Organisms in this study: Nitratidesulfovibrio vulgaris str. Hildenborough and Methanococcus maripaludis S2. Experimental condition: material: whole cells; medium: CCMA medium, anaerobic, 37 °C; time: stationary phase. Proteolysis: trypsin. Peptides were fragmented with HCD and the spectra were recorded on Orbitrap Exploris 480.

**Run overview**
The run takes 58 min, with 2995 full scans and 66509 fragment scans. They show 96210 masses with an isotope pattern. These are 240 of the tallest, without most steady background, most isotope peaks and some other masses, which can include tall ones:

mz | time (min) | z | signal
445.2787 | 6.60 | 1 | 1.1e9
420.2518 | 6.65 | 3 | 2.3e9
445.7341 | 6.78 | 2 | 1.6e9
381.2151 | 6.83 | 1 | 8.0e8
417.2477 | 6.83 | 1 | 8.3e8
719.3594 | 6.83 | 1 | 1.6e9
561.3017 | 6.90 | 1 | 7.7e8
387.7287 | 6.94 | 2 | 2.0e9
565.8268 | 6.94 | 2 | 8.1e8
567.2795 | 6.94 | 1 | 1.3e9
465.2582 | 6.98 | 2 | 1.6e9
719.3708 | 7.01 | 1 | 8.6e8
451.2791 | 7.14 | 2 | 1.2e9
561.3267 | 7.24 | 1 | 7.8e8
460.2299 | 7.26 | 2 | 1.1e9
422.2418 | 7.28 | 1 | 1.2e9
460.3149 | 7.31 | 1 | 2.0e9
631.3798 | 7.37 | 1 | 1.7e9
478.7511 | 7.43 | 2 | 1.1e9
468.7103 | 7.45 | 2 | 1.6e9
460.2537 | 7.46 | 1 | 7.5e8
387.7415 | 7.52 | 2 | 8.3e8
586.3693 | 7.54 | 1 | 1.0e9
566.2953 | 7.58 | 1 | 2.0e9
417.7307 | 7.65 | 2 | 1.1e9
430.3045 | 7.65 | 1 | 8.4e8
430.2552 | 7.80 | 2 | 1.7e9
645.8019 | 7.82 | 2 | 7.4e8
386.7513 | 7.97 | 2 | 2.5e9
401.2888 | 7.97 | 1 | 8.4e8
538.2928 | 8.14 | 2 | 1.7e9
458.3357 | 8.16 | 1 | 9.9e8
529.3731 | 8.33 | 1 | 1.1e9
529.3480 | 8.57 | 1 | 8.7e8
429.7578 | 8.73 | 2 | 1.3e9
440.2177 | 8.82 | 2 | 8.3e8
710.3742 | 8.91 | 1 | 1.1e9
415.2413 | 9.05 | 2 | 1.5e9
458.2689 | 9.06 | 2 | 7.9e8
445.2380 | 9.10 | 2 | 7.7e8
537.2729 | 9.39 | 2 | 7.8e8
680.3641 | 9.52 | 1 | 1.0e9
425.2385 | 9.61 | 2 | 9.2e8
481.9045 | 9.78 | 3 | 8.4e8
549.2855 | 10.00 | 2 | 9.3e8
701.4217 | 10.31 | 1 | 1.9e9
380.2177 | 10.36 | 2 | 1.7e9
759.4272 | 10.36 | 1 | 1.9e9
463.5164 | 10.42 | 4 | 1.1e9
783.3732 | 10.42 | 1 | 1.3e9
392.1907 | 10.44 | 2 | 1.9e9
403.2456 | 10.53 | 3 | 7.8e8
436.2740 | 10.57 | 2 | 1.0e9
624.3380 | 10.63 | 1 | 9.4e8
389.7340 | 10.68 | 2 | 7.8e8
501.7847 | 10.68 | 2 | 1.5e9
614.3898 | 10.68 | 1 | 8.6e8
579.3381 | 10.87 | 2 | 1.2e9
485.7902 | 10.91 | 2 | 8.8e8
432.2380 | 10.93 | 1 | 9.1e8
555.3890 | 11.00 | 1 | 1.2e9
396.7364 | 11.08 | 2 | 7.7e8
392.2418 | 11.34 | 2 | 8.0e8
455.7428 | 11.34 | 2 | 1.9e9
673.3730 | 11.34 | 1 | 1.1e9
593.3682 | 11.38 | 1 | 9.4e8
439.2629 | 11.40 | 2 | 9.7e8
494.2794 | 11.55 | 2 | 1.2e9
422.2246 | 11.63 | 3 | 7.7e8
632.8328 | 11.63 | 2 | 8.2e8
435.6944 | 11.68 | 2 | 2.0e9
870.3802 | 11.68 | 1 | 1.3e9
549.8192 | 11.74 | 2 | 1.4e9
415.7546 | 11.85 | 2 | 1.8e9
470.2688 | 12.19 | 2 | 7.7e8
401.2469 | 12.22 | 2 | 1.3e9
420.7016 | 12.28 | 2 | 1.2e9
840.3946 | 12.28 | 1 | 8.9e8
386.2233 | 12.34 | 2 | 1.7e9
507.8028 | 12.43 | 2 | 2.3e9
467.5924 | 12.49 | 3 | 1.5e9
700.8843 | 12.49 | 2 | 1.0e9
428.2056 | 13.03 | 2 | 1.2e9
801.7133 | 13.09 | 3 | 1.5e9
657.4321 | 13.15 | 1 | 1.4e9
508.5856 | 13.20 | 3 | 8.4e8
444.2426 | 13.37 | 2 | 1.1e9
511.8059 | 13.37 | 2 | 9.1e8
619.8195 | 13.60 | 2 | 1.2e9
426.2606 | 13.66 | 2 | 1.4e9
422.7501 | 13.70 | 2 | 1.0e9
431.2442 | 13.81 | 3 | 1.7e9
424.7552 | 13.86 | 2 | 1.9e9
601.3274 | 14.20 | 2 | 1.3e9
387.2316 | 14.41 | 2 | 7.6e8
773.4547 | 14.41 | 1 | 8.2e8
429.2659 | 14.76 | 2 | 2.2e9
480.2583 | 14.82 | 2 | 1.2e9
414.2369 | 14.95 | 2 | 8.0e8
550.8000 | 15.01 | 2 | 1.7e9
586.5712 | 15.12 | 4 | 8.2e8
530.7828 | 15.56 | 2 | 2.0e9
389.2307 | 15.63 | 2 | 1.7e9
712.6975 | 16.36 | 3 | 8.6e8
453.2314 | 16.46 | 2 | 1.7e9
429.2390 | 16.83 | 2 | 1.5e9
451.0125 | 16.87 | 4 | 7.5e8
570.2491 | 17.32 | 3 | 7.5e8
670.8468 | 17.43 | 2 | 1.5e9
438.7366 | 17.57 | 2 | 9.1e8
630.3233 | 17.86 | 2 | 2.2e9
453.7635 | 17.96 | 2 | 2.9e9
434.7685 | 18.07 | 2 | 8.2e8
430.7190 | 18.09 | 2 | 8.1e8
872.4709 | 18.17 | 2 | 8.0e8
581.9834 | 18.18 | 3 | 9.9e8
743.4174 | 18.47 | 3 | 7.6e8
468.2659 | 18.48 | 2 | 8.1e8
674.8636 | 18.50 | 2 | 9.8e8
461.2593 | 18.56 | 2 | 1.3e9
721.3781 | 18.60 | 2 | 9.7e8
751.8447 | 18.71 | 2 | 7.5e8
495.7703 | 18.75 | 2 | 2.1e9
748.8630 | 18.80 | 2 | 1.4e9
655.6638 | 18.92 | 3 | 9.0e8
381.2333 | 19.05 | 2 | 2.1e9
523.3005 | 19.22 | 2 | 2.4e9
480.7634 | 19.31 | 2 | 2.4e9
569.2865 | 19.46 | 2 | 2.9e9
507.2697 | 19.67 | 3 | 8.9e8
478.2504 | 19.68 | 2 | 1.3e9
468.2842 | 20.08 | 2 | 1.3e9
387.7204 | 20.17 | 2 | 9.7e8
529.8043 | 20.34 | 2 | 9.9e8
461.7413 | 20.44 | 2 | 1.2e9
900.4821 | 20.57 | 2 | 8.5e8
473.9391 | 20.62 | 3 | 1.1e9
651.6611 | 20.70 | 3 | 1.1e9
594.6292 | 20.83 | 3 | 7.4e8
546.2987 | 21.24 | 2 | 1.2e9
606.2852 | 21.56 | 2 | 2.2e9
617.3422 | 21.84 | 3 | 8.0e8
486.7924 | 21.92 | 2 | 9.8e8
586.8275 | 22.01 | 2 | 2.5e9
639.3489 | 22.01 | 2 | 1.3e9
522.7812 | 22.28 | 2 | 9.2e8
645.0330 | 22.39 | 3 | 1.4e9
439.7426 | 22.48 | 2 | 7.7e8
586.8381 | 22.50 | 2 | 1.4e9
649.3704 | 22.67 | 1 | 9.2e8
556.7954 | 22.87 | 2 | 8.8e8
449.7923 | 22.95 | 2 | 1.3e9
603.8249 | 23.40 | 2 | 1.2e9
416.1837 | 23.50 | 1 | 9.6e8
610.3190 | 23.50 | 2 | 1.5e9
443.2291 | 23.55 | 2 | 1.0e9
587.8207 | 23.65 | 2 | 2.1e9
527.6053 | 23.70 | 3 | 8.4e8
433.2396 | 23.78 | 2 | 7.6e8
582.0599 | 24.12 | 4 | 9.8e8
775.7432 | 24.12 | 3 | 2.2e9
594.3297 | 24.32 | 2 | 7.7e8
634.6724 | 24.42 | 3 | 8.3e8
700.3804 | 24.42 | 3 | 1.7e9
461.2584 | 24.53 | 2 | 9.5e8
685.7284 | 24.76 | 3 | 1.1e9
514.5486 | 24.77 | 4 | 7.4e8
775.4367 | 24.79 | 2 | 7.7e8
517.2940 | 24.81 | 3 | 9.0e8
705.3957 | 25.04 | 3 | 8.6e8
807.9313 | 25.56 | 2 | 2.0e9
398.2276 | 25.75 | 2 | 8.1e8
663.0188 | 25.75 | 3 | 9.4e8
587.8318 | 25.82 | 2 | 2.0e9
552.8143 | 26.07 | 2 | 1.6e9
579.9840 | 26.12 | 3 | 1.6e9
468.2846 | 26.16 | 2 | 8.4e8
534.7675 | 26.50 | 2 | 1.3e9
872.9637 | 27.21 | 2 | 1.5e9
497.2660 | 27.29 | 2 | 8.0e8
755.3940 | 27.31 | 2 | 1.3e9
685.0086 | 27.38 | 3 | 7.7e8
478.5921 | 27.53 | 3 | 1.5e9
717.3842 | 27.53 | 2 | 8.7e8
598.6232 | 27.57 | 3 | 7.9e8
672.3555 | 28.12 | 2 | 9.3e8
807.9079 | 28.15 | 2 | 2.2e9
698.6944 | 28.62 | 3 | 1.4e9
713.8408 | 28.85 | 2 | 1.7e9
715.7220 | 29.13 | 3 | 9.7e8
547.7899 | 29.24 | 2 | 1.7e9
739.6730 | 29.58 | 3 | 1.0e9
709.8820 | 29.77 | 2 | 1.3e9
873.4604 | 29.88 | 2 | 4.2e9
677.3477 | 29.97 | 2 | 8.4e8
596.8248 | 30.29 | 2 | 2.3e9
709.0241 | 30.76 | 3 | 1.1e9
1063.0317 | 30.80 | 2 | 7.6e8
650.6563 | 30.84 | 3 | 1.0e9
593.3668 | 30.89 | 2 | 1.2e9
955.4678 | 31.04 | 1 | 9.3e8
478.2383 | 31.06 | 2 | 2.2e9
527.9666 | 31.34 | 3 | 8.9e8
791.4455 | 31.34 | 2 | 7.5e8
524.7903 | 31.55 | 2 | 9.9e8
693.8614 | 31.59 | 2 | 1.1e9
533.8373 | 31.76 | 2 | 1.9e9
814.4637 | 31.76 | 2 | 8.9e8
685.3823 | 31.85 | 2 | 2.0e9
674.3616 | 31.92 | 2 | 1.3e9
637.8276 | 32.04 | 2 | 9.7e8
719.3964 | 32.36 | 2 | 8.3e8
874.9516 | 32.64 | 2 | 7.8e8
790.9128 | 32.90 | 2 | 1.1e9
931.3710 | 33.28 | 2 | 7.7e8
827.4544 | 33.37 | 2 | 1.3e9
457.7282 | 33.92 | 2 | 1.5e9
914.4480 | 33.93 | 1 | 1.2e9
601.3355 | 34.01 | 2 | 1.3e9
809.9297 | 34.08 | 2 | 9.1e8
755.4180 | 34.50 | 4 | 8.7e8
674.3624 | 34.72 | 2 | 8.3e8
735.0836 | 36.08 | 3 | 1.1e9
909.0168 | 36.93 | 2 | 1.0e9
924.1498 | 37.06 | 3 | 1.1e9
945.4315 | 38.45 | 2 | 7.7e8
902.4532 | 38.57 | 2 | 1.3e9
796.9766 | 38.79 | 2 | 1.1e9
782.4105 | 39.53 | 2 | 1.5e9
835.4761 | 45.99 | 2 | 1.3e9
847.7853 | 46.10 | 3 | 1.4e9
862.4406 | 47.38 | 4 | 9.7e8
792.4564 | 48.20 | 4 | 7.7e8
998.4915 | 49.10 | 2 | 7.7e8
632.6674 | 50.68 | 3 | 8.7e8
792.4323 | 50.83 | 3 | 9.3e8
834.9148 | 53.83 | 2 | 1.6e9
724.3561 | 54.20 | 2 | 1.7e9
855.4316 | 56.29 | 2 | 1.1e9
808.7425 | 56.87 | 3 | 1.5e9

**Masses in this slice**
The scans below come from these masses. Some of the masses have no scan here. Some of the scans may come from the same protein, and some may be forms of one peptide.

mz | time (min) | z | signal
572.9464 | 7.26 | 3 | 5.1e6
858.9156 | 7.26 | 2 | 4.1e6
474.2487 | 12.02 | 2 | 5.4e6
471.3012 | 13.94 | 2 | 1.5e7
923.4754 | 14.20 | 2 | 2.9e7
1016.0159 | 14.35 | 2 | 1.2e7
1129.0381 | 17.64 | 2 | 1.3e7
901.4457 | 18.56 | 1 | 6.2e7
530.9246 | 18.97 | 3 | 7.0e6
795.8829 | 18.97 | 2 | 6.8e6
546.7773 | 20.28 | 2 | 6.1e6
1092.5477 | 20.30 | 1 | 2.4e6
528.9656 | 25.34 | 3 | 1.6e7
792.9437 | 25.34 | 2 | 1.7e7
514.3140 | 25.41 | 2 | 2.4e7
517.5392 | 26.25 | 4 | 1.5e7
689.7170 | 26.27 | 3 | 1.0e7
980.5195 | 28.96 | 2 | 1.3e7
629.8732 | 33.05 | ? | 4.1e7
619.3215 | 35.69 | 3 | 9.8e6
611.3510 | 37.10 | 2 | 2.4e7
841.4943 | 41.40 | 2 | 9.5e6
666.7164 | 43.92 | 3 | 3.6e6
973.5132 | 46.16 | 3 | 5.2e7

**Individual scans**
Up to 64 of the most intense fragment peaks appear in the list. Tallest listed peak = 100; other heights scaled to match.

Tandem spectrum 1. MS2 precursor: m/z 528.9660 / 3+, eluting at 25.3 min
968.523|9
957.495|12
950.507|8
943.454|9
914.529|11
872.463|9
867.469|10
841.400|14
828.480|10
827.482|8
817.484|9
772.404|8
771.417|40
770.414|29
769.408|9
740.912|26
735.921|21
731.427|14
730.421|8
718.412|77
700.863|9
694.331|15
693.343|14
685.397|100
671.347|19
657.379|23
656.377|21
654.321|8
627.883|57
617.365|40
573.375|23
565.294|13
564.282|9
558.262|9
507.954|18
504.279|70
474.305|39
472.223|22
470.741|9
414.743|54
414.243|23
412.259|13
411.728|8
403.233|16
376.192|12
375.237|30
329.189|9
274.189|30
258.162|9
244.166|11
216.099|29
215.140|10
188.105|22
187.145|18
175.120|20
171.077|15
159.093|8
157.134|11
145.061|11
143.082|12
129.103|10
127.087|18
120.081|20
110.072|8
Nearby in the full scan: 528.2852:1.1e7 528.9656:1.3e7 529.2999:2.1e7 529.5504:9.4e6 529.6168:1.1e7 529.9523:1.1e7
Annotation:
175.120 y1+
274.189 y2+
403.233 y3+
504.279 y4+
617.365 y5+
718.412 y6+
817.484 y7+
914.529 y8+
627.883 y11++
685.397 y12++
735.921 y13++
216.099 b2+
558.262 b5+
671.347 b6+
867.469 b8+
968.523 b9+
654.321 b6-NH3+
376.192 b7-NH3++
950.507 b9-H2O+
188.105 a2+
What it could be:
1) NTDARLPVTLTEVR 99%
From: Conserved domain protein (DVU_2787, Q727R8, Nitratidesulfovibrio vulgaris)
Probable co-eluting peptide: ITNWKEVGGKDEAIVVISR [z=4] - b2+ 215.140, y3+ 375.237, y4+ 474.305, y5+ 573.375, b6+ 772.404

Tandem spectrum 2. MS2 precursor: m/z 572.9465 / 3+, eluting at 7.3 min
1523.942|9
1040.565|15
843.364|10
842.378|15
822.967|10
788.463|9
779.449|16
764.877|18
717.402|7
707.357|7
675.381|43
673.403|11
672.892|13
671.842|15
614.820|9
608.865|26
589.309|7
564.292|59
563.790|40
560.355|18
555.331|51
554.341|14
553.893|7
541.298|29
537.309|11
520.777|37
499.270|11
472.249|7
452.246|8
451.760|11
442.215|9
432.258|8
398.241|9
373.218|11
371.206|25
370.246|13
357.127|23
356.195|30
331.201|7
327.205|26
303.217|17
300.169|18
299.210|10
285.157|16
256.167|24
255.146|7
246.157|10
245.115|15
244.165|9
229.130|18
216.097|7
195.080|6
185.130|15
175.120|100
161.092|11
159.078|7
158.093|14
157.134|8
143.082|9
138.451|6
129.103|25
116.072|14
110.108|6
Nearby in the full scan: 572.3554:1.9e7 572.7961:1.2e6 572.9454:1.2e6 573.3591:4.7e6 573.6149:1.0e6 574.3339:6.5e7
Annotation:
175.120 y1+
246.157 y2+
589.309 y7+
717.402 y8+
472.249 y10++
1040.565 y11+
520.777 y11++
564.292 y12++
614.820 y13++
671.842 y14++
707.357 y15++
764.877 y16++
158.093 y1-NH3+
229.130 y2-NH3+
161.092 a2+
216.097 internal-GAS
What it could be:
1) STDANTSPPEKGAGASAR 99%
From: Pyridoxal phosphate biosynthetic protein PdxA (pdxA, Q3V890, Nitratidesulfovibrio vulgaris)

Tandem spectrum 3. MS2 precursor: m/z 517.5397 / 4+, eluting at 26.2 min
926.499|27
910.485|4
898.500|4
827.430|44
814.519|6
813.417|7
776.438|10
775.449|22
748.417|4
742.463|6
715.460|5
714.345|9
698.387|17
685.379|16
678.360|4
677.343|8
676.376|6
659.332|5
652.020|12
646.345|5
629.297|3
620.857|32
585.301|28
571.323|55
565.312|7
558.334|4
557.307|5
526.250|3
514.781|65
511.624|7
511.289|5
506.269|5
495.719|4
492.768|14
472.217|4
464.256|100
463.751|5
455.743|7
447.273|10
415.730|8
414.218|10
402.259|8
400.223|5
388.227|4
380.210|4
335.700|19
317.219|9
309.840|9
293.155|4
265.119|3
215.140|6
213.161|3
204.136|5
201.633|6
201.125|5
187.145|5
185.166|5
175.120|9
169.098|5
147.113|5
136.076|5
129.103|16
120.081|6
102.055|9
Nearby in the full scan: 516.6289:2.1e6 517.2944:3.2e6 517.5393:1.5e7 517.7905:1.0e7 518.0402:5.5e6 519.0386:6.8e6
Annotation:
175.120 y1+
402.259 y3+
201.633 y3++
380.210 y6++
415.730 y7++
464.256 y8++
309.840 y8+++
514.781 y9++
571.323 y10++
620.857 y11++
685.379 y12++
652.020 y17+++
585.301 b5+
293.155 b5++
698.387 b6+
827.430 b7+
414.218 b7++
926.499 b8+
463.751 b8++
629.297 y5-NH3+
910.485 y8-NH3+
455.743 y8-NH3++
506.269 y9-NH3++
676.376 y12-H2O++
511.289 b9-H2O++
646.345 b12-NH3++
557.307 a5+
898.500 a8+
169.098 internal-PA
185.166 internal-VI-CO
187.145 internal-IT-CO
213.161 internal-VI
215.140 internal-IT
472.217 internal-GREE
526.250 internal-PAIED
102.055 immonium E
What it could be:
1) IGREEIEVITPAIEDARR 99%
From: Pyridoxal phosphate biosynthetic protein PdxA (pdxA, Q3V890, Nitratidesulfovibrio vulgaris)

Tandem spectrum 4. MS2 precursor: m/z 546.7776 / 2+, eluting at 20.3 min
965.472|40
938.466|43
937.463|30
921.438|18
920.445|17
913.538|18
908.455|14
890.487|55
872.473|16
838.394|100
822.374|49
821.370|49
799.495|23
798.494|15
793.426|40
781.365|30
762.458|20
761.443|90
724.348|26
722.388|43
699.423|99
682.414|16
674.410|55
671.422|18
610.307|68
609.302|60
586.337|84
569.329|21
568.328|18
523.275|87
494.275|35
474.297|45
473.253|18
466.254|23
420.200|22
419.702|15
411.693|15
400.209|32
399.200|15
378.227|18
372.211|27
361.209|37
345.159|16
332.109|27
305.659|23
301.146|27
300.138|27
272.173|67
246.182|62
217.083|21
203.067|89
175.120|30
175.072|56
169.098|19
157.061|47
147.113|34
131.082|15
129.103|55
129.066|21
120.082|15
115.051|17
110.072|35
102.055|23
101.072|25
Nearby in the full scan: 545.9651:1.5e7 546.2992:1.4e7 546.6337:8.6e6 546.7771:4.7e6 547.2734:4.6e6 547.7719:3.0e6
Annotation:
147.113 y1+
246.182 y2+
361.209 y3+
474.297 y4+
674.410 y6+
761.443 y7+
890.487 y8+
203.067 b2+
332.109 b3+
129.103 y1-H2O+
872.473 y8-H2O+
175.072 a2+
102.055 immonium E
What it could be:
1) SDESSIIDVK 99%
From: Protein-export membrane protein SecG (secG, Q72BG0, Nitratidesulfovibrio vulgaris)
Probable co-eluting peptide: KGWTLIVGGNSGGHPR [z=3] - y1+ 175.120, y2+ 272.173, y4+ 466.254, b4+ 473.253, y5+ 523.275, b5+ 586.337, y6+ 610.307, b6+ 699.423, y7+ 724.348, b7+ 798.494, y9+ 838.394, y10+ 937.463

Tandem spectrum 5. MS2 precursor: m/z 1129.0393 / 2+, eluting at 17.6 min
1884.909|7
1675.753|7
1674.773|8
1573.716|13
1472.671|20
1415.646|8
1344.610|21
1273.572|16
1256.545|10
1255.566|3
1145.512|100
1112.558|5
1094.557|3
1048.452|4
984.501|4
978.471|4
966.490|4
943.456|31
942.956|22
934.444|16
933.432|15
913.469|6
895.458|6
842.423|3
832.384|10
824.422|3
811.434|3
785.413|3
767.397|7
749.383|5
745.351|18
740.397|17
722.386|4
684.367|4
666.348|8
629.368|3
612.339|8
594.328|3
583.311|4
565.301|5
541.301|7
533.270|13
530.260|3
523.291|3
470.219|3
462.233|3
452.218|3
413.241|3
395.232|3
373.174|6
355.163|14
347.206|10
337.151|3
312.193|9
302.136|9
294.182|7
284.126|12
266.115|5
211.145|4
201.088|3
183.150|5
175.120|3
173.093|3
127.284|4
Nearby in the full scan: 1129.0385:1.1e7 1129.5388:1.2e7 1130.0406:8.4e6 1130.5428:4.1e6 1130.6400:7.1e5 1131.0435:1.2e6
Annotation:
175.120 y1+
347.206 y3+
462.233 y4+
533.270 y5+
745.351 y7+
832.384 y8+
933.432 y9+
1048.452 y10+
1145.512 y11+
1273.572 y12+
1344.610 y13+
1415.646 y14+
1472.671 y15+
1573.716 y16+
1674.773 y17+
1884.909 y19+
942.956 y19++
978.471 y20++
201.088 b2+
302.136 b3+
373.174 b4+
583.311 b6+
684.367 b7+
785.413 b8+
842.423 b9+
913.469 b10+
984.501 b11+
1112.558 b12+
1255.566 y12-H2O+
1256.545 y12-NH3+
934.444 y19-NH3++
284.126 b3-H2O+
355.163 b4-H2O+
452.218 b5-H2O+
565.301 b6-H2O+
666.348 b7-H2O+
767.397 b8-H2O+
824.422 b9-H2O+
895.458 b10-H2O+
966.490 b11-H2O+
1094.557 b12-H2O+
173.093 a2+
183.150 internal-PL-CO
211.145 internal-PL
294.182 internal-PLT-H2O
312.193 internal-PLT
413.241 internal-PLTT
541.301 internal-PLTTGA
943.456 y19++ isotope
What it could be:
1) EATAPLTTGAAQPDTSPDADTAR 99%
From: Pyridoxal phosphate biosynthetic protein PdxA (pdxA, Q3V890, Nitratidesulfovibrio vulgaris)

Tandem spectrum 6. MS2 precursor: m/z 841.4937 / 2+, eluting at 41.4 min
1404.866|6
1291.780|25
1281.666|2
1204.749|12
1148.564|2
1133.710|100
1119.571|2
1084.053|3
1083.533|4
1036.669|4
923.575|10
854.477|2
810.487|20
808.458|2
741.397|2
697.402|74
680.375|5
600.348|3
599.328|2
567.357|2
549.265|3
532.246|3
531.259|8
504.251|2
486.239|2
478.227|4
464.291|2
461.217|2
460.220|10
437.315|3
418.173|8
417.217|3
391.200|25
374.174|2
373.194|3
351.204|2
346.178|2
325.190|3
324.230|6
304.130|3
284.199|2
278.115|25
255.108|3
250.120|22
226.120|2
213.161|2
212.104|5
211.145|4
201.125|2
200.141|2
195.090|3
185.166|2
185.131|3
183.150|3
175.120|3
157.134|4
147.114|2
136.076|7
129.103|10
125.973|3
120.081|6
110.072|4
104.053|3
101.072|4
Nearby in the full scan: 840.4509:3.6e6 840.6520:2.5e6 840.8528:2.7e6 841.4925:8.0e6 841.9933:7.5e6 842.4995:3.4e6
Annotation:
175.120 y1+
600.348 y6+
697.402 y7+
810.487 y8+
923.575 y9+
1133.710 y11+
567.357 y11++
1204.749 y12+
1291.780 y13+
1404.866 y14+
278.115 b2+
391.200 b3+
549.265 b5+
680.375 y7-NH3+
374.174 b3-NH3+
460.220 b4-H2O+
531.259 b5-H2O+
532.246 b5-NH3+
741.397 b7-H2O+
854.477 b8-H2O+
250.120 a2+
183.150 internal-PL-CO
201.125 internal-LS
211.145 internal-PL
324.230 internal-PLL
437.315 internal-PLLL
136.076 immonium Y
What it could be:
1) NYLSAPLLLPPLGSAR 99%
From: Conserved domain protein (DVU_2787, Q727R8, Nitratidesulfovibrio vulgaris)

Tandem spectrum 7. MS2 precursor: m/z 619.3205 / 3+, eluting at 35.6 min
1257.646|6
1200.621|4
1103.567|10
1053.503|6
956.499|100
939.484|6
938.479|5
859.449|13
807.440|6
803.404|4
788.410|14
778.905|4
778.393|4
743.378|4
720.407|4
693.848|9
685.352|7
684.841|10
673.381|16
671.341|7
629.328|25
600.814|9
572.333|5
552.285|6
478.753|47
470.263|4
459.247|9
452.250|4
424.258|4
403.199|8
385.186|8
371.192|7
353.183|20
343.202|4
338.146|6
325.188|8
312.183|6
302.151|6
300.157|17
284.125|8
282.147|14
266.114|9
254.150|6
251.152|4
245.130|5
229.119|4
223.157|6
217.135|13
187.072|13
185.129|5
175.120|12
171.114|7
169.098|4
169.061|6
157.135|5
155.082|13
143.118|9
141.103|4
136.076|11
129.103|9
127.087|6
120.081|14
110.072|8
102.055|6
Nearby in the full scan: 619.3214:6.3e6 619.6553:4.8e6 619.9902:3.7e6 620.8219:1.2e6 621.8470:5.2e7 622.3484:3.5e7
Annotation:
175.120 y1+
312.183 y2+
459.247 y3+
572.333 y4+
673.381 y5+
788.410 y6+
859.449 y7+
956.499 y8+
478.753 y8++
1103.567 y9+
552.285 y9++
1200.621 y10+
600.814 y10++
1257.646 y11+
629.328 y11++
693.848 y12++
743.378 y13++
778.905 y14++
187.072 b2+
300.157 b3+
371.192 b4+
470.263 b5+
684.841 y12-H2O++
169.061 b2-H2O+
282.147 b3-H2O+
353.183 b4-H2O+
452.250 b5-H2O+
102.055 a1+
343.202 a4+
127.087 internal-GP-CO
141.103 internal-PA-CO
143.118 internal-GL-CO
155.082 internal-GP
157.135 internal-LA-CO
169.098 internal-PA
171.114 internal-GL
185.129 internal-LA
217.135 internal-PF-CO
229.119 internal-VE
245.130 internal-PF
266.114 internal-EGP-H2O
284.125 internal-EGP
302.151 internal-GPF
110.072 immonium H
120.081 immonium F
What it could be:
1) EGLAVEGPFPADTLFHR 99%
From: Pyridoxal phosphate biosynthetic protein PdxA (pdxA, Q3V890, Nitratidesulfovibrio vulgaris)

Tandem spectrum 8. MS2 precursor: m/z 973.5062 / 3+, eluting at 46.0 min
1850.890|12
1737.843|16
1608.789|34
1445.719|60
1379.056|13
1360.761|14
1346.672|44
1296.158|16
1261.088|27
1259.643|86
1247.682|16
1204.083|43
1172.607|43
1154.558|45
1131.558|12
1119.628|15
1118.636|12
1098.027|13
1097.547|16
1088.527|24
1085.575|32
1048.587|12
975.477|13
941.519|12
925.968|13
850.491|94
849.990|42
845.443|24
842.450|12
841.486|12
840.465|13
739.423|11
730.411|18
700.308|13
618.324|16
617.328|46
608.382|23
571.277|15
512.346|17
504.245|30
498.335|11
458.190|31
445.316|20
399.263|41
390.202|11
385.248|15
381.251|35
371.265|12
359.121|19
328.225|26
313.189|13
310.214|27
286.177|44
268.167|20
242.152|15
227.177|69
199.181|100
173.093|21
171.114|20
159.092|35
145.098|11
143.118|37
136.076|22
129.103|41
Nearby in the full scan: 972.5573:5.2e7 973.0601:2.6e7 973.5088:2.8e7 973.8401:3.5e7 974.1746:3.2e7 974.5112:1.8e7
Annotation: no assignments
What it could be: no confident match

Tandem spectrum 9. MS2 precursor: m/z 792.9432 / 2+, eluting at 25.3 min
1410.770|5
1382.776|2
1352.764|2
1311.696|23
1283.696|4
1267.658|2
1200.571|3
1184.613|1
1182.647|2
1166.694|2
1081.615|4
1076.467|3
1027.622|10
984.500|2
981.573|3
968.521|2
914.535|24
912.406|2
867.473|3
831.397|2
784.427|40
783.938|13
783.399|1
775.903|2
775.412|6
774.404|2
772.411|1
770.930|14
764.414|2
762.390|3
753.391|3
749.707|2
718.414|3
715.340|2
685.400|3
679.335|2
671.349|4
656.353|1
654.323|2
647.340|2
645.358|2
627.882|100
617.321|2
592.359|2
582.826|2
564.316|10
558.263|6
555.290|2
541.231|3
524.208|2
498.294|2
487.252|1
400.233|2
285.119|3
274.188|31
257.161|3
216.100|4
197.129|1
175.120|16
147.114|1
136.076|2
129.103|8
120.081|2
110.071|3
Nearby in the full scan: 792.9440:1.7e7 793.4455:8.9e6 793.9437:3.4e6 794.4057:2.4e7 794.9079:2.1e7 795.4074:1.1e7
Same neutral mass as scan 1, in a different charge state and at about the same time. Recurring here: that scan's b8+, b9+, y1+, y2+, y6+, y8+, y11++ and y12++.
Annotation:
175.120 y1+
274.188 y2+
718.414 y6+
914.535 y8+
1027.622 y9+
592.359 y10++
627.882 y11++
685.400 y12++
216.100 b2+
558.263 b5+
671.349 b6+
867.473 b8+
968.521 b9+
1081.615 b10+
1182.647 b11+
1311.696 b12+
656.353 b12++
1410.770 b13+
257.161 y2-NH3+
487.252 y4-NH3+
400.233 y7-H2O++
1166.694 y10-NH3+
1352.764 y12-NH3+
541.231 b5-NH3+
654.323 b6-NH3+
582.826 b11-H2O++
647.340 b12-H2O++
1283.696 a12+
1382.776 a13+
783.938 prec-H2O++
784.427 prec-NH3++
197.129 internal-PV
What it could be:
1) NTDARLPVTLTEVR 99%
From: Conserved domain protein (DVU_2787, Q727R8, Nitratidesulfovibrio vulgaris)

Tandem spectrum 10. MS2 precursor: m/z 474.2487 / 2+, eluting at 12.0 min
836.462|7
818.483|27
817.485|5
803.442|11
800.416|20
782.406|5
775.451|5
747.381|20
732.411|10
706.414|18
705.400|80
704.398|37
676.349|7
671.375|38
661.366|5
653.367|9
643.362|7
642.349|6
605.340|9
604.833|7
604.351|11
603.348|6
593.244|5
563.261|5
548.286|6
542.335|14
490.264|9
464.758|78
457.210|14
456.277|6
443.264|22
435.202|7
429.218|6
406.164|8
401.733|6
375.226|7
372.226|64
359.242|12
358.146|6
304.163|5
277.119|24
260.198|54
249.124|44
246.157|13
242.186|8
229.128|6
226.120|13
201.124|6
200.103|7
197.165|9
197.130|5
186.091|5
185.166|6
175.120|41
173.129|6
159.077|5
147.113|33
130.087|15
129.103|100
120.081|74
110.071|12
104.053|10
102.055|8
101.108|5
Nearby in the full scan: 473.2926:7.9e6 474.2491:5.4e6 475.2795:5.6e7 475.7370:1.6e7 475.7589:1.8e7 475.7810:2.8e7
Annotation:
147.113 y1+
372.226 y3+
443.264 y4+
542.335 y5+
671.375 y6+
800.416 y7+
277.119 b2+
406.164 b3+
129.103 y1-H2O+
130.087 y1-NH3+
653.367 y6-H2O+
782.406 y7-H2O+
249.124 a2+
101.108 immonium K
102.055 immonium E
120.081 immonium F
What it could be:
1) FEEVAPQK 99%
From: Protein-export membrane protein SecG (secG, Q72BG0, Nitratidesulfovibrio vulgaris)
Probable co-eluting peptide: KITIVTDR [z=2] - y1+ 175.120, b2+ 242.186, y4+ 490.264, y5+ 603.348, y6+ 704.398, y7+ 817.485

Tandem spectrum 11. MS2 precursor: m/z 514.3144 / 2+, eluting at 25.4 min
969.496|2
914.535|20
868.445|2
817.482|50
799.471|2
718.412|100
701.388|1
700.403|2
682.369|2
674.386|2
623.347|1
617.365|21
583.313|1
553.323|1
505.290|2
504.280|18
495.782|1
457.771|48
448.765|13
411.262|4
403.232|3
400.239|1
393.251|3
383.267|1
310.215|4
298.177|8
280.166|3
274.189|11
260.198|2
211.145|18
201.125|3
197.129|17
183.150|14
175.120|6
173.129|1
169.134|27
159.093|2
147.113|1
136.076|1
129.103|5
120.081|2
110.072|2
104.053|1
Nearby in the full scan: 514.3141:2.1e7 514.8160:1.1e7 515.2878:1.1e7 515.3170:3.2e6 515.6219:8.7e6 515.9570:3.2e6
Against scan 9, the neutral mass is about 557.26 Da lighter. Shared peaks include scan 9's y1+, y2+, y6+ and y8+. Moved by the same mass: that scan's b8+ to 310.215 (b3+ here), b9+ to 411.262 (b4+ here).
Annotation:
175.120 y1+
274.189 y2+
403.232 y3+
504.280 y4+
617.365 y5+
718.412 y6+
817.482 y7+
914.535 y8+
457.771 y8++
211.145 b2+
310.215 b3+
411.262 b4+
700.403 y6-H2O+
701.388 y6-NH3+
799.471 y7-H2O+
400.239 y7-H2O++
448.765 y8-H2O++
393.251 b4-H2O+
183.150 a2+
383.267 a4+
169.134 internal-PV-CO
173.129 internal-VT-CO
197.129 internal-PV
201.125 internal-VT
280.166 internal-PVT-H2O
298.177 internal-PVT
What it could be:
1) LPVTLTEVR 99%
From: Conserved domain protein (DVU_2787, Q727R8, Nitratidesulfovibrio vulgaris)

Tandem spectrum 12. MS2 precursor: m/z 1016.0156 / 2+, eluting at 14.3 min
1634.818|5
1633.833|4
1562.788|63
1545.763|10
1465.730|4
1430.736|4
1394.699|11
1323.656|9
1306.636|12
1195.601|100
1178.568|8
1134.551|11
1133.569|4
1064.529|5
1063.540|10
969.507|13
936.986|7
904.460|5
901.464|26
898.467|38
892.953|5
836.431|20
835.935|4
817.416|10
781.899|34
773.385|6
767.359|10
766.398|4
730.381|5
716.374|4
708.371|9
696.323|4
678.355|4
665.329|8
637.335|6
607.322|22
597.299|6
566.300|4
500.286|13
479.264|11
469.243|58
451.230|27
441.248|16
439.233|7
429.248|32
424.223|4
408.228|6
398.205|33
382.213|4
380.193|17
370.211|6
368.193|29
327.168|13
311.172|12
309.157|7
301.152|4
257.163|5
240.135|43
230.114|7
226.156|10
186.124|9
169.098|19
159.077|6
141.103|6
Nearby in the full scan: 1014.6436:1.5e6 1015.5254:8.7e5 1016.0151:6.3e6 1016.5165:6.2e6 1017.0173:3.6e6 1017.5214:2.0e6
Annotation:
429.248 y4+
500.286 y5+
730.381 y7+
898.467 y9+
969.507 y10+
1195.601 y12+
1323.656 y13+
1394.699 y14+
1465.730 y15+
1562.788 y16+
781.899 y16++
1633.833 y17+
817.416 y17++
901.464 y19++
936.986 y20++
159.077 b2+
230.114 b3+
327.168 b4+
398.205 b5+
469.243 b6+
566.300 b7+
637.335 b8+
708.371 b9+
836.431 b10+
1133.569 b13+
1178.568 y12-NH3+
1306.636 y13-NH3+
1545.763 y16-NH3+
773.385 y16-NH3++
892.953 y19-NH3++
309.157 b4-H2O+
380.193 b5-H2O+
451.230 b6-H2O+
370.211 a5+
441.248 a6+
141.103 internal-AP-CO
169.098 internal-AP
226.156 internal-PK
240.135 internal-AAP
311.172 internal-AAPA
368.193 internal-PAAQ
408.228 internal-PAAPA
479.264 internal-PAAPAA
What it could be:
1) SAAPAAPAAQPEAPATEAPKAN 99%
From: Protein-export membrane protein SecG (secG, Q72BG0, Nitratidesulfovibrio vulgaris)

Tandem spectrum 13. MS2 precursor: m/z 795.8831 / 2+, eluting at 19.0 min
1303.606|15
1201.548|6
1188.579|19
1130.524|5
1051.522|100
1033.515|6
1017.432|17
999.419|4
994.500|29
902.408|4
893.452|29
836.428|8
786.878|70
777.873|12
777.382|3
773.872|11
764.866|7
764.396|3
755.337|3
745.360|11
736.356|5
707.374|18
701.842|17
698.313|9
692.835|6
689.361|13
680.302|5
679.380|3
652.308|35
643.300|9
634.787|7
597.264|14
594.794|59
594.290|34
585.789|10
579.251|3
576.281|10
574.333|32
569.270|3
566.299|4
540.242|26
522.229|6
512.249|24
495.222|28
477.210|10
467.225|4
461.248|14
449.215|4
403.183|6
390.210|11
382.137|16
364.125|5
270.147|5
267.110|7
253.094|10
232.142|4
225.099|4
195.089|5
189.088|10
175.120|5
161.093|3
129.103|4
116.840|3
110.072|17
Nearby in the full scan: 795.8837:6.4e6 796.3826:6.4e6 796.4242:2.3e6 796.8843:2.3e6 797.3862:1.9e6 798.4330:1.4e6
Annotation:
175.120 y1+
232.142 y2+
390.210 y4+
461.248 y5+
574.333 y6+
689.361 y7+
836.428 y8+
893.452 y9+
994.500 y10+
1051.522 y11+
1188.579 y12+
594.794 y12++
1303.606 y13+
652.308 y13++
701.842 y14++
745.360 y15++
189.088 b2+
403.183 b4+
540.242 b5+
597.264 b6+
698.313 b7+
755.337 b8+
902.408 b9+
1017.432 b10+
1130.524 b11+
1201.548 b12+
1033.515 y11-H2O+
585.789 y12-H2O++
643.300 y13-H2O++
692.835 y14-H2O++
736.356 y15-H2O++
270.147 b3-H2O+
522.229 b5-H2O+
579.251 b6-H2O+
999.419 b10-H2O+
161.093 a2+
512.249 a5+
569.270 a6+
786.878 prec-H2O++
195.089 internal-HG
225.099 internal-DH-CO
253.094 internal-DH
110.072 immonium H
What it could be:
1) TSVDHGTGFDIAGTGR 99%
From: Pyridoxal phosphate biosynthetic protein PdxA (pdxA, Q3V890, Nitratidesulfovibrio vulgaris)

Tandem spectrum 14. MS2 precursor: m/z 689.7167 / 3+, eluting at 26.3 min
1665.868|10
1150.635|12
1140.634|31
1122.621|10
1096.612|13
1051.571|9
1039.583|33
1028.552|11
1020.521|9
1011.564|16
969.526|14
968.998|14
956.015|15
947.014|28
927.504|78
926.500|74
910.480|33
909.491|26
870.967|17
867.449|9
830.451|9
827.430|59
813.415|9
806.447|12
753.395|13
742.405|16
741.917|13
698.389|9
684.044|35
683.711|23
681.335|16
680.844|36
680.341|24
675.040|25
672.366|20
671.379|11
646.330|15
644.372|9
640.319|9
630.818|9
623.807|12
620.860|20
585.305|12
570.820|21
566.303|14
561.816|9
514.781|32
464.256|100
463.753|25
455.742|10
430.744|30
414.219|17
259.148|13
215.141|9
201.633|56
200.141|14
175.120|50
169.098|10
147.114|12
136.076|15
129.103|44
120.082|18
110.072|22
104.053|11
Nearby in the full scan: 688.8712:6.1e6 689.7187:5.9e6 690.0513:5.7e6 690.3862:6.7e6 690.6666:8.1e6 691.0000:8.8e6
Same neutral mass as scan 3, at another charge and at about the same time. Shared peaks include that scan's b7++, b8+, b8++, y1+, y3++, y8++, y9++ and y11++.
Annotation:
175.120 y1+
201.633 y3++
259.148 y4++
646.330 y5+
830.451 y7+
927.504 y8+
464.256 y8++
1028.552 y9+
514.781 y9++
620.860 y11++
741.917 y13++
806.447 y14++
870.967 y15++
585.305 b5+
698.389 b6+
827.430 b7+
414.219 b7++
926.500 b8+
463.753 b8++
1039.583 b9+
1140.634 b10+
570.820 b10++
1665.868 b15+
947.014 b17++
909.491 y8-H2O+
910.480 y8-NH3+
455.742 y8-NH3++
1122.621 b10-H2O+
561.816 b10-H2O++
683.711 prec-H2O+++
684.044 prec-NH3+++
169.098 internal-PA
215.141 internal-IT
What it could be:
1) IGREEIEVITPAIEDARR 99%
From: Pyridoxal phosphate biosynthetic protein PdxA (pdxA, Q3V890, Nitratidesulfovibrio vulgaris)

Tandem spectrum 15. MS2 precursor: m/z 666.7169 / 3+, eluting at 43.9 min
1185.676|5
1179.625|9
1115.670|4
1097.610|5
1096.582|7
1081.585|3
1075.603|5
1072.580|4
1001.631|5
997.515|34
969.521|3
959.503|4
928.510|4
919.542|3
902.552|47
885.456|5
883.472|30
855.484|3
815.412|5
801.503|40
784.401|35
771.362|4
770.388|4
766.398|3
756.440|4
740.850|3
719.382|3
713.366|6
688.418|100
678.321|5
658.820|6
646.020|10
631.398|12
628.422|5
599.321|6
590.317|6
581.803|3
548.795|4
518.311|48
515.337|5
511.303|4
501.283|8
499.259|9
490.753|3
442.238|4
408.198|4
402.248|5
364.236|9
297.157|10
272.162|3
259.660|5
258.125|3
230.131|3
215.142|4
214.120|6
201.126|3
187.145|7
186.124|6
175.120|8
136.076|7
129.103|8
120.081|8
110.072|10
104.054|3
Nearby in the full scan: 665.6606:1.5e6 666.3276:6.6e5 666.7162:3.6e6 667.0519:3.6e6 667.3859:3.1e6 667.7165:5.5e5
Annotation:
175.120 y1+
518.311 y4+
259.660 y4++
631.398 y5+
688.418 y6+
801.503 y7+
902.552 y8+
1001.631 y9+
1115.670 y10+
364.236 b3+
511.303 b4+
713.366 b6+
784.401 b7+
883.472 b8+
442.238 b8++
997.515 b9+
499.259 b9++
1096.582 b10+
548.795 b10++
599.321 b11++
501.283 y4-NH3+
766.398 b7-H2O+
490.753 b9-NH3++
1179.625 b11-H2O+
590.317 b11-H2O++
969.521 a9+
186.124 internal-VN-CO
187.145 internal-TL-CO
201.126 internal-VT
214.120 internal-VN
215.142 internal-TL
272.162 internal-TLG
110.072 immonium H
120.081 immonium F
What it could be:
1) LLHFSDAVNVTLGLPFVR 99%
From: Pyridoxal phosphate biosynthetic protein PdxA (pdxA, Q3V890, Nitratidesulfovibrio vulgaris)

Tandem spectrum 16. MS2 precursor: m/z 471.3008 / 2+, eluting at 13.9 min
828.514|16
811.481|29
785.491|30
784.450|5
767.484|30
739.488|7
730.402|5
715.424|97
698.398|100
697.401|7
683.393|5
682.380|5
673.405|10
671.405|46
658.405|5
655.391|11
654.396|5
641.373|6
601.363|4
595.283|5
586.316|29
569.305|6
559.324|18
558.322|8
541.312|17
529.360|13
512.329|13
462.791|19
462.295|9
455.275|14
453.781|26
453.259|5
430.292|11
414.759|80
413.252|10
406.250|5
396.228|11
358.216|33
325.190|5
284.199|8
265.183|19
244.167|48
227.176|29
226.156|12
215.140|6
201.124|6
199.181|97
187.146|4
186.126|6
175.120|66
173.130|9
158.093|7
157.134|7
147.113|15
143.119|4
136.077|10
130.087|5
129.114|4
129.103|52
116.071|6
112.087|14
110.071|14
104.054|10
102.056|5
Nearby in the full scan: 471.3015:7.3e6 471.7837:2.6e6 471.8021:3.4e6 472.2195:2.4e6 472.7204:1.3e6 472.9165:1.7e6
Annotation:
175.120 y1+
430.292 y3+
529.360 y4+
265.183 y4++
658.405 y5+
715.424 y6+
358.216 y6++
828.514 y7+
414.759 y7++
227.176 b2+
284.199 b3+
767.484 b7+
158.093 y1-NH3+
512.329 y4-NH3+
641.373 y5-NH3+
698.398 y6-NH3+
811.481 y7-NH3+
406.250 y7-NH3++
199.181 a2+
739.488 a7+
462.295 prec-H2O++
462.791 prec-NH3++
102.056 immonium E
112.087 immonium R-NH3
129.114 immonium R
What it could be:
1) LLGEVVRR 99%
From: Pyridoxal phosphate biosynthetic protein PdxA (pdxA, Q3V890, Nitratidesulfovibrio vulgaris)

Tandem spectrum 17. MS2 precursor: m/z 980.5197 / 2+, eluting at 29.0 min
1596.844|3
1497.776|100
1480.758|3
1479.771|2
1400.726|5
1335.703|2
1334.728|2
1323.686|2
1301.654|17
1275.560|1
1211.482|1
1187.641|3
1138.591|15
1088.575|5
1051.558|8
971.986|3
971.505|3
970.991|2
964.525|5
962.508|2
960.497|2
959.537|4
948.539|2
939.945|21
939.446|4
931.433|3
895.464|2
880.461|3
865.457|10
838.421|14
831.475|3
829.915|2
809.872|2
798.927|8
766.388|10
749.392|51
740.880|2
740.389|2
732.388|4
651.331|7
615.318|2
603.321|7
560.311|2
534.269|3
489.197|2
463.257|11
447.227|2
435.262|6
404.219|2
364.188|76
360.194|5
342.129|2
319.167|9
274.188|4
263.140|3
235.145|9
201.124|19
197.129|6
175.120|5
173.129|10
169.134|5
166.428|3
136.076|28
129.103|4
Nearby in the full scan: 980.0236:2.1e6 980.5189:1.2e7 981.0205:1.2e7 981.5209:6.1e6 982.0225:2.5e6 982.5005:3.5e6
Annotation:
175.120 y1+
603.321 y5+
766.388 y6+
865.457 y7+
964.525 y8+
1051.558 y9+
1138.591 y10+
1301.654 y11+
651.331 y11++
1400.726 y12+
1497.776 y13+
749.392 y13++
1596.844 y14+
798.927 y14++
880.461 y15++
201.124 b2+
364.188 b3+
463.257 b4+
560.311 b5+
1479.771 y13-H2O+
1480.758 y13-NH3+
740.389 y13-H2O++
740.880 y13-NH3++
173.129 a2+
435.262 a4+
971.505 prec-H2O++
169.134 internal-VP-CO
197.129 internal-VP
235.145 internal-YV-CO
263.140 internal-YV
360.194 internal-YVP
447.227 internal-PVYS
136.076 immonium Y
What it could be:
1) SIYVPVYSSVVYGNKER 99%
From: Conserved domain protein (DVU_2787, Q727R8, Nitratidesulfovibrio vulgaris)

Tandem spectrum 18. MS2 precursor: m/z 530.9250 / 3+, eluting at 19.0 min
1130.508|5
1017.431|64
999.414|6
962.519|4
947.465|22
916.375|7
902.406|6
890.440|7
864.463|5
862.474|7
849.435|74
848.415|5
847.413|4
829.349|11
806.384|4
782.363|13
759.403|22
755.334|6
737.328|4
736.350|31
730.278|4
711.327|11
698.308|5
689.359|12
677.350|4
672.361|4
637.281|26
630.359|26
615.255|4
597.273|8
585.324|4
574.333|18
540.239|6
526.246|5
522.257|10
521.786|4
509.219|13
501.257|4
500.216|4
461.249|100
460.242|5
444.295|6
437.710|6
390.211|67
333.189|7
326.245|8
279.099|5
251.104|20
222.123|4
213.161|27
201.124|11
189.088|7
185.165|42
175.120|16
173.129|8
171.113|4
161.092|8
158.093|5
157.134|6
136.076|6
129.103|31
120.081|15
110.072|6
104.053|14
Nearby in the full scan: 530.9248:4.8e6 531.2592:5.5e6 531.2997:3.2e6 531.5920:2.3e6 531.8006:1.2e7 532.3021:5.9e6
The same neutral mass as scan 13, in a different charge state and at about the same time. Recurring here: that scan's b9+, b10+, b11+, y1+, y4+, y5+, y6+ and y7+.
Annotation:
175.120 y1+
333.189 y3+
390.211 y4+
461.249 y5+
574.333 y6+
689.359 y7+
189.088 b2+
540.239 b5+
698.308 b7+
755.334 b8+
902.406 b9+
1017.431 b10+
509.219 b10++
1130.508 b11+
158.093 y1-NH3+
222.123 y5-H2O++
736.350 y15-H2O++
737.328 b8-H2O+
999.414 b10-H2O+
500.216 b10-H2O++
161.092 a2+
110.072 immonium H
120.081 immonium F
What it could be:
1) TSVDHGTGFDIAGTGR 99%
From: Pyridoxal phosphate biosynthetic protein PdxA (pdxA, Q3V890, Nitratidesulfovibrio vulgaris)

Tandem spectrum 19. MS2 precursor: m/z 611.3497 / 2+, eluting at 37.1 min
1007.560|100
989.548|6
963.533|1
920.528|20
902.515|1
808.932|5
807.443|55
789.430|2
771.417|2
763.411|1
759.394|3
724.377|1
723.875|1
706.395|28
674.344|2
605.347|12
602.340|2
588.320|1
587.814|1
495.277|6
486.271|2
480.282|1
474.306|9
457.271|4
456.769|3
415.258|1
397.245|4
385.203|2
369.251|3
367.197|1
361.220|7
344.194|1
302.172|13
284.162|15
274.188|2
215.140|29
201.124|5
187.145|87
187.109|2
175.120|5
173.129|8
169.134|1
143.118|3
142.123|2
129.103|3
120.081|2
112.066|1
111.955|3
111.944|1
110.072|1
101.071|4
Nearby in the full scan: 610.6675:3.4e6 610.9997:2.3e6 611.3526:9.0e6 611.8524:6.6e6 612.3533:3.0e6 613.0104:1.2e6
Annotation:
175.120 y1+
274.188 y2+
361.220 y3+
474.306 y4+
605.347 y5+
706.395 y6+
807.443 y7+
920.528 y8+
1007.560 y9+
215.140 b2+
302.172 b3+
415.258 b4+
344.194 y3-NH3+
588.320 y5-NH3+
789.430 y7-H2O+
902.515 y8-H2O+
989.548 y9-H2O+
495.277 y9-H2O++
284.162 b3-H2O+
397.245 b4-H2O+
187.145 a2+
602.340 prec-H2O++
173.129 internal-LS-CO
187.109 internal-SV
201.124 internal-LS
What it could be:
1) TLSLTTMLSVR 99%
From: Conserved domain protein (DVU_2787, Q727R8, Nitratidesulfovibrio vulgaris)

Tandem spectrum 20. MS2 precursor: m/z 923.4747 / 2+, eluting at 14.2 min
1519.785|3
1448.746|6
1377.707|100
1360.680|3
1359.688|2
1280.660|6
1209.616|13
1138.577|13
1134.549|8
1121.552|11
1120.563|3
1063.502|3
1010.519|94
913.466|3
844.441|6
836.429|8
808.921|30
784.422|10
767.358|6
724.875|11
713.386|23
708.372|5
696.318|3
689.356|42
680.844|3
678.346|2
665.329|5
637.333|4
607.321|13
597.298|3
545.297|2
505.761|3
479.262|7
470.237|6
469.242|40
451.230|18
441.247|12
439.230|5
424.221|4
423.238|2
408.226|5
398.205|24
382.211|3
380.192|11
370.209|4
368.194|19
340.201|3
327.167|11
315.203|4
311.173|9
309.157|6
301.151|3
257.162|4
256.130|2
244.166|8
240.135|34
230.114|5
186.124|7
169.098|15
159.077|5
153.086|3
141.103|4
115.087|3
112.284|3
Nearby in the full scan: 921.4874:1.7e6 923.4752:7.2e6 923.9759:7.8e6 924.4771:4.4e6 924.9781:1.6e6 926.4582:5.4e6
Compared with scan 12, the neutral mass is about 185.08 Da lighter. Recurring here: scan 12's b2+, b3+, b4+, b5+, b6+, b8+, b9+ and b10+. Shifted by that mass: scan 12's y4+ to 244.166 (y2+ here), y5+ to 315.203 (y3+ here), y7+ to 545.297 (y5+ here), y9+ to 713.386 (y7+ here), y10+ to 784.422 (y8+ here).
Annotation:
244.166 y2+
315.203 y3+
545.297 y5+
713.386 y7+
784.422 y8+
913.466 y9+
1010.519 y10+
505.761 y10++
1138.577 y11+
1209.616 y12+
1280.660 y13+
1377.707 y14+
689.356 y14++
1448.746 y15+
724.875 y15++
1519.785 y16+
808.921 y17++
844.441 y18++
159.077 b2+
230.114 b3+
327.167 b4+
398.205 b5+
469.242 b6+
637.333 b8+
708.372 b9+
836.429 b10+
1120.563 y11-H2O+
1121.552 y11-NH3+
1359.688 y14-H2O+
1360.680 y14-NH3+
680.844 y14-NH3++
309.157 b4-H2O+
380.192 b5-H2O+
451.230 b6-H2O+
370.209 a5+
441.247 a6+
141.103 internal-AP-CO
169.098 internal-AP
240.135 internal-AAP
311.173 internal-AAPA
368.194 internal-PAAQ
408.226 internal-PAAPA
479.262 internal-PAAPAA
What it could be:
1) SAAPAAPAAQPEAPATEAPK 99%
From: Protein-export membrane protein SecG (secG, Q72BG0, Nitratidesulfovibrio vulgaris)

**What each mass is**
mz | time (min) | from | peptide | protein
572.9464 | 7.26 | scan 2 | STDANTSPPEKGAGASAR | pdxA
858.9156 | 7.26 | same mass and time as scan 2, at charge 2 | STDANTSPPEKGAGASAR | pdxA
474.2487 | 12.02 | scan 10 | FEEVAPQK | secG
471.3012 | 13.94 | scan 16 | LLGEVVRR | pdxA
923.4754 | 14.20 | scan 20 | SAAPAAPAAQPEAPATEAPK | secG
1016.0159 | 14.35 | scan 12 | SAAPAAPAAQPEAPATEAPKAN | secG
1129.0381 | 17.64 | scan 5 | EATAPLTTGAAQPDTSPDADTAR | pdxA
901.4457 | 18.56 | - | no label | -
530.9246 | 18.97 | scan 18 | TSVDHGTGFDIAGTGR | pdxA
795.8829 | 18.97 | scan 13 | TSVDHGTGFDIAGTGR | pdxA
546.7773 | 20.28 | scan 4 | SDESSIIDVK | secG
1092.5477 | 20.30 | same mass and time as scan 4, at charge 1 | SDESSIIDVK | secG
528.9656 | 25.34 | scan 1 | NTDARLPVTLTEVR | Conserved domain protein (Q727R8)
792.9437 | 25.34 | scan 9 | NTDARLPVTLTEVR | Conserved domain protein (Q727R8)
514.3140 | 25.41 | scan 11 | LPVTLTEVR | Conserved domain protein (Q727R8)
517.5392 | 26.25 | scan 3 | IGREEIEVITPAIEDARR | pdxA
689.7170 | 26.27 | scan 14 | IGREEIEVITPAIEDARR | pdxA
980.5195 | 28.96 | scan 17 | SIYVPVYSSVVYGNKER | Conserved domain protein (Q727R8)
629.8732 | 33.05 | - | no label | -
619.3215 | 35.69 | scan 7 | EGLAVEGPFPADTLFHR | pdxA
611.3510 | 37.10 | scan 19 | TLSLTTMLSVR | Conserved domain protein (Q727R8)
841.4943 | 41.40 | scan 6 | NYLSAPLLLPPLGSAR | Conserved domain protein (Q727R8)
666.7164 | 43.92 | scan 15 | LLHFSDAVNVTLGLPFVR | pdxA
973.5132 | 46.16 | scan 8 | no label | -

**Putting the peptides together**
- Scans 1, 6, 9, 11, 17 and 19: 5 peptides of Conserved domain protein (DVU_2787, Q727R8, Nitratidesulfovibrio vulgaris). These scans cover residues 31-72 and 83-98 of its 152 residues.
- Scans 2, 3, 5, 7, 13, 14, 15, 16 and 18: 7 peptides of Pyridoxal phosphate biosynthetic protein PdxA (pdxA, Q3V890, Nitratidesulfovibrio vulgaris). These scans cover residues 31-56, 77-99, 294-328 and 351-384 of its 406 residues.
- Scans 4, 10, 12 and 20: 4 peptides of Protein-export membrane protein SecG (secG, Q72BG0, Nitratidesulfovibrio vulgaris). These scans cover residues 77-116 of its 116 residues.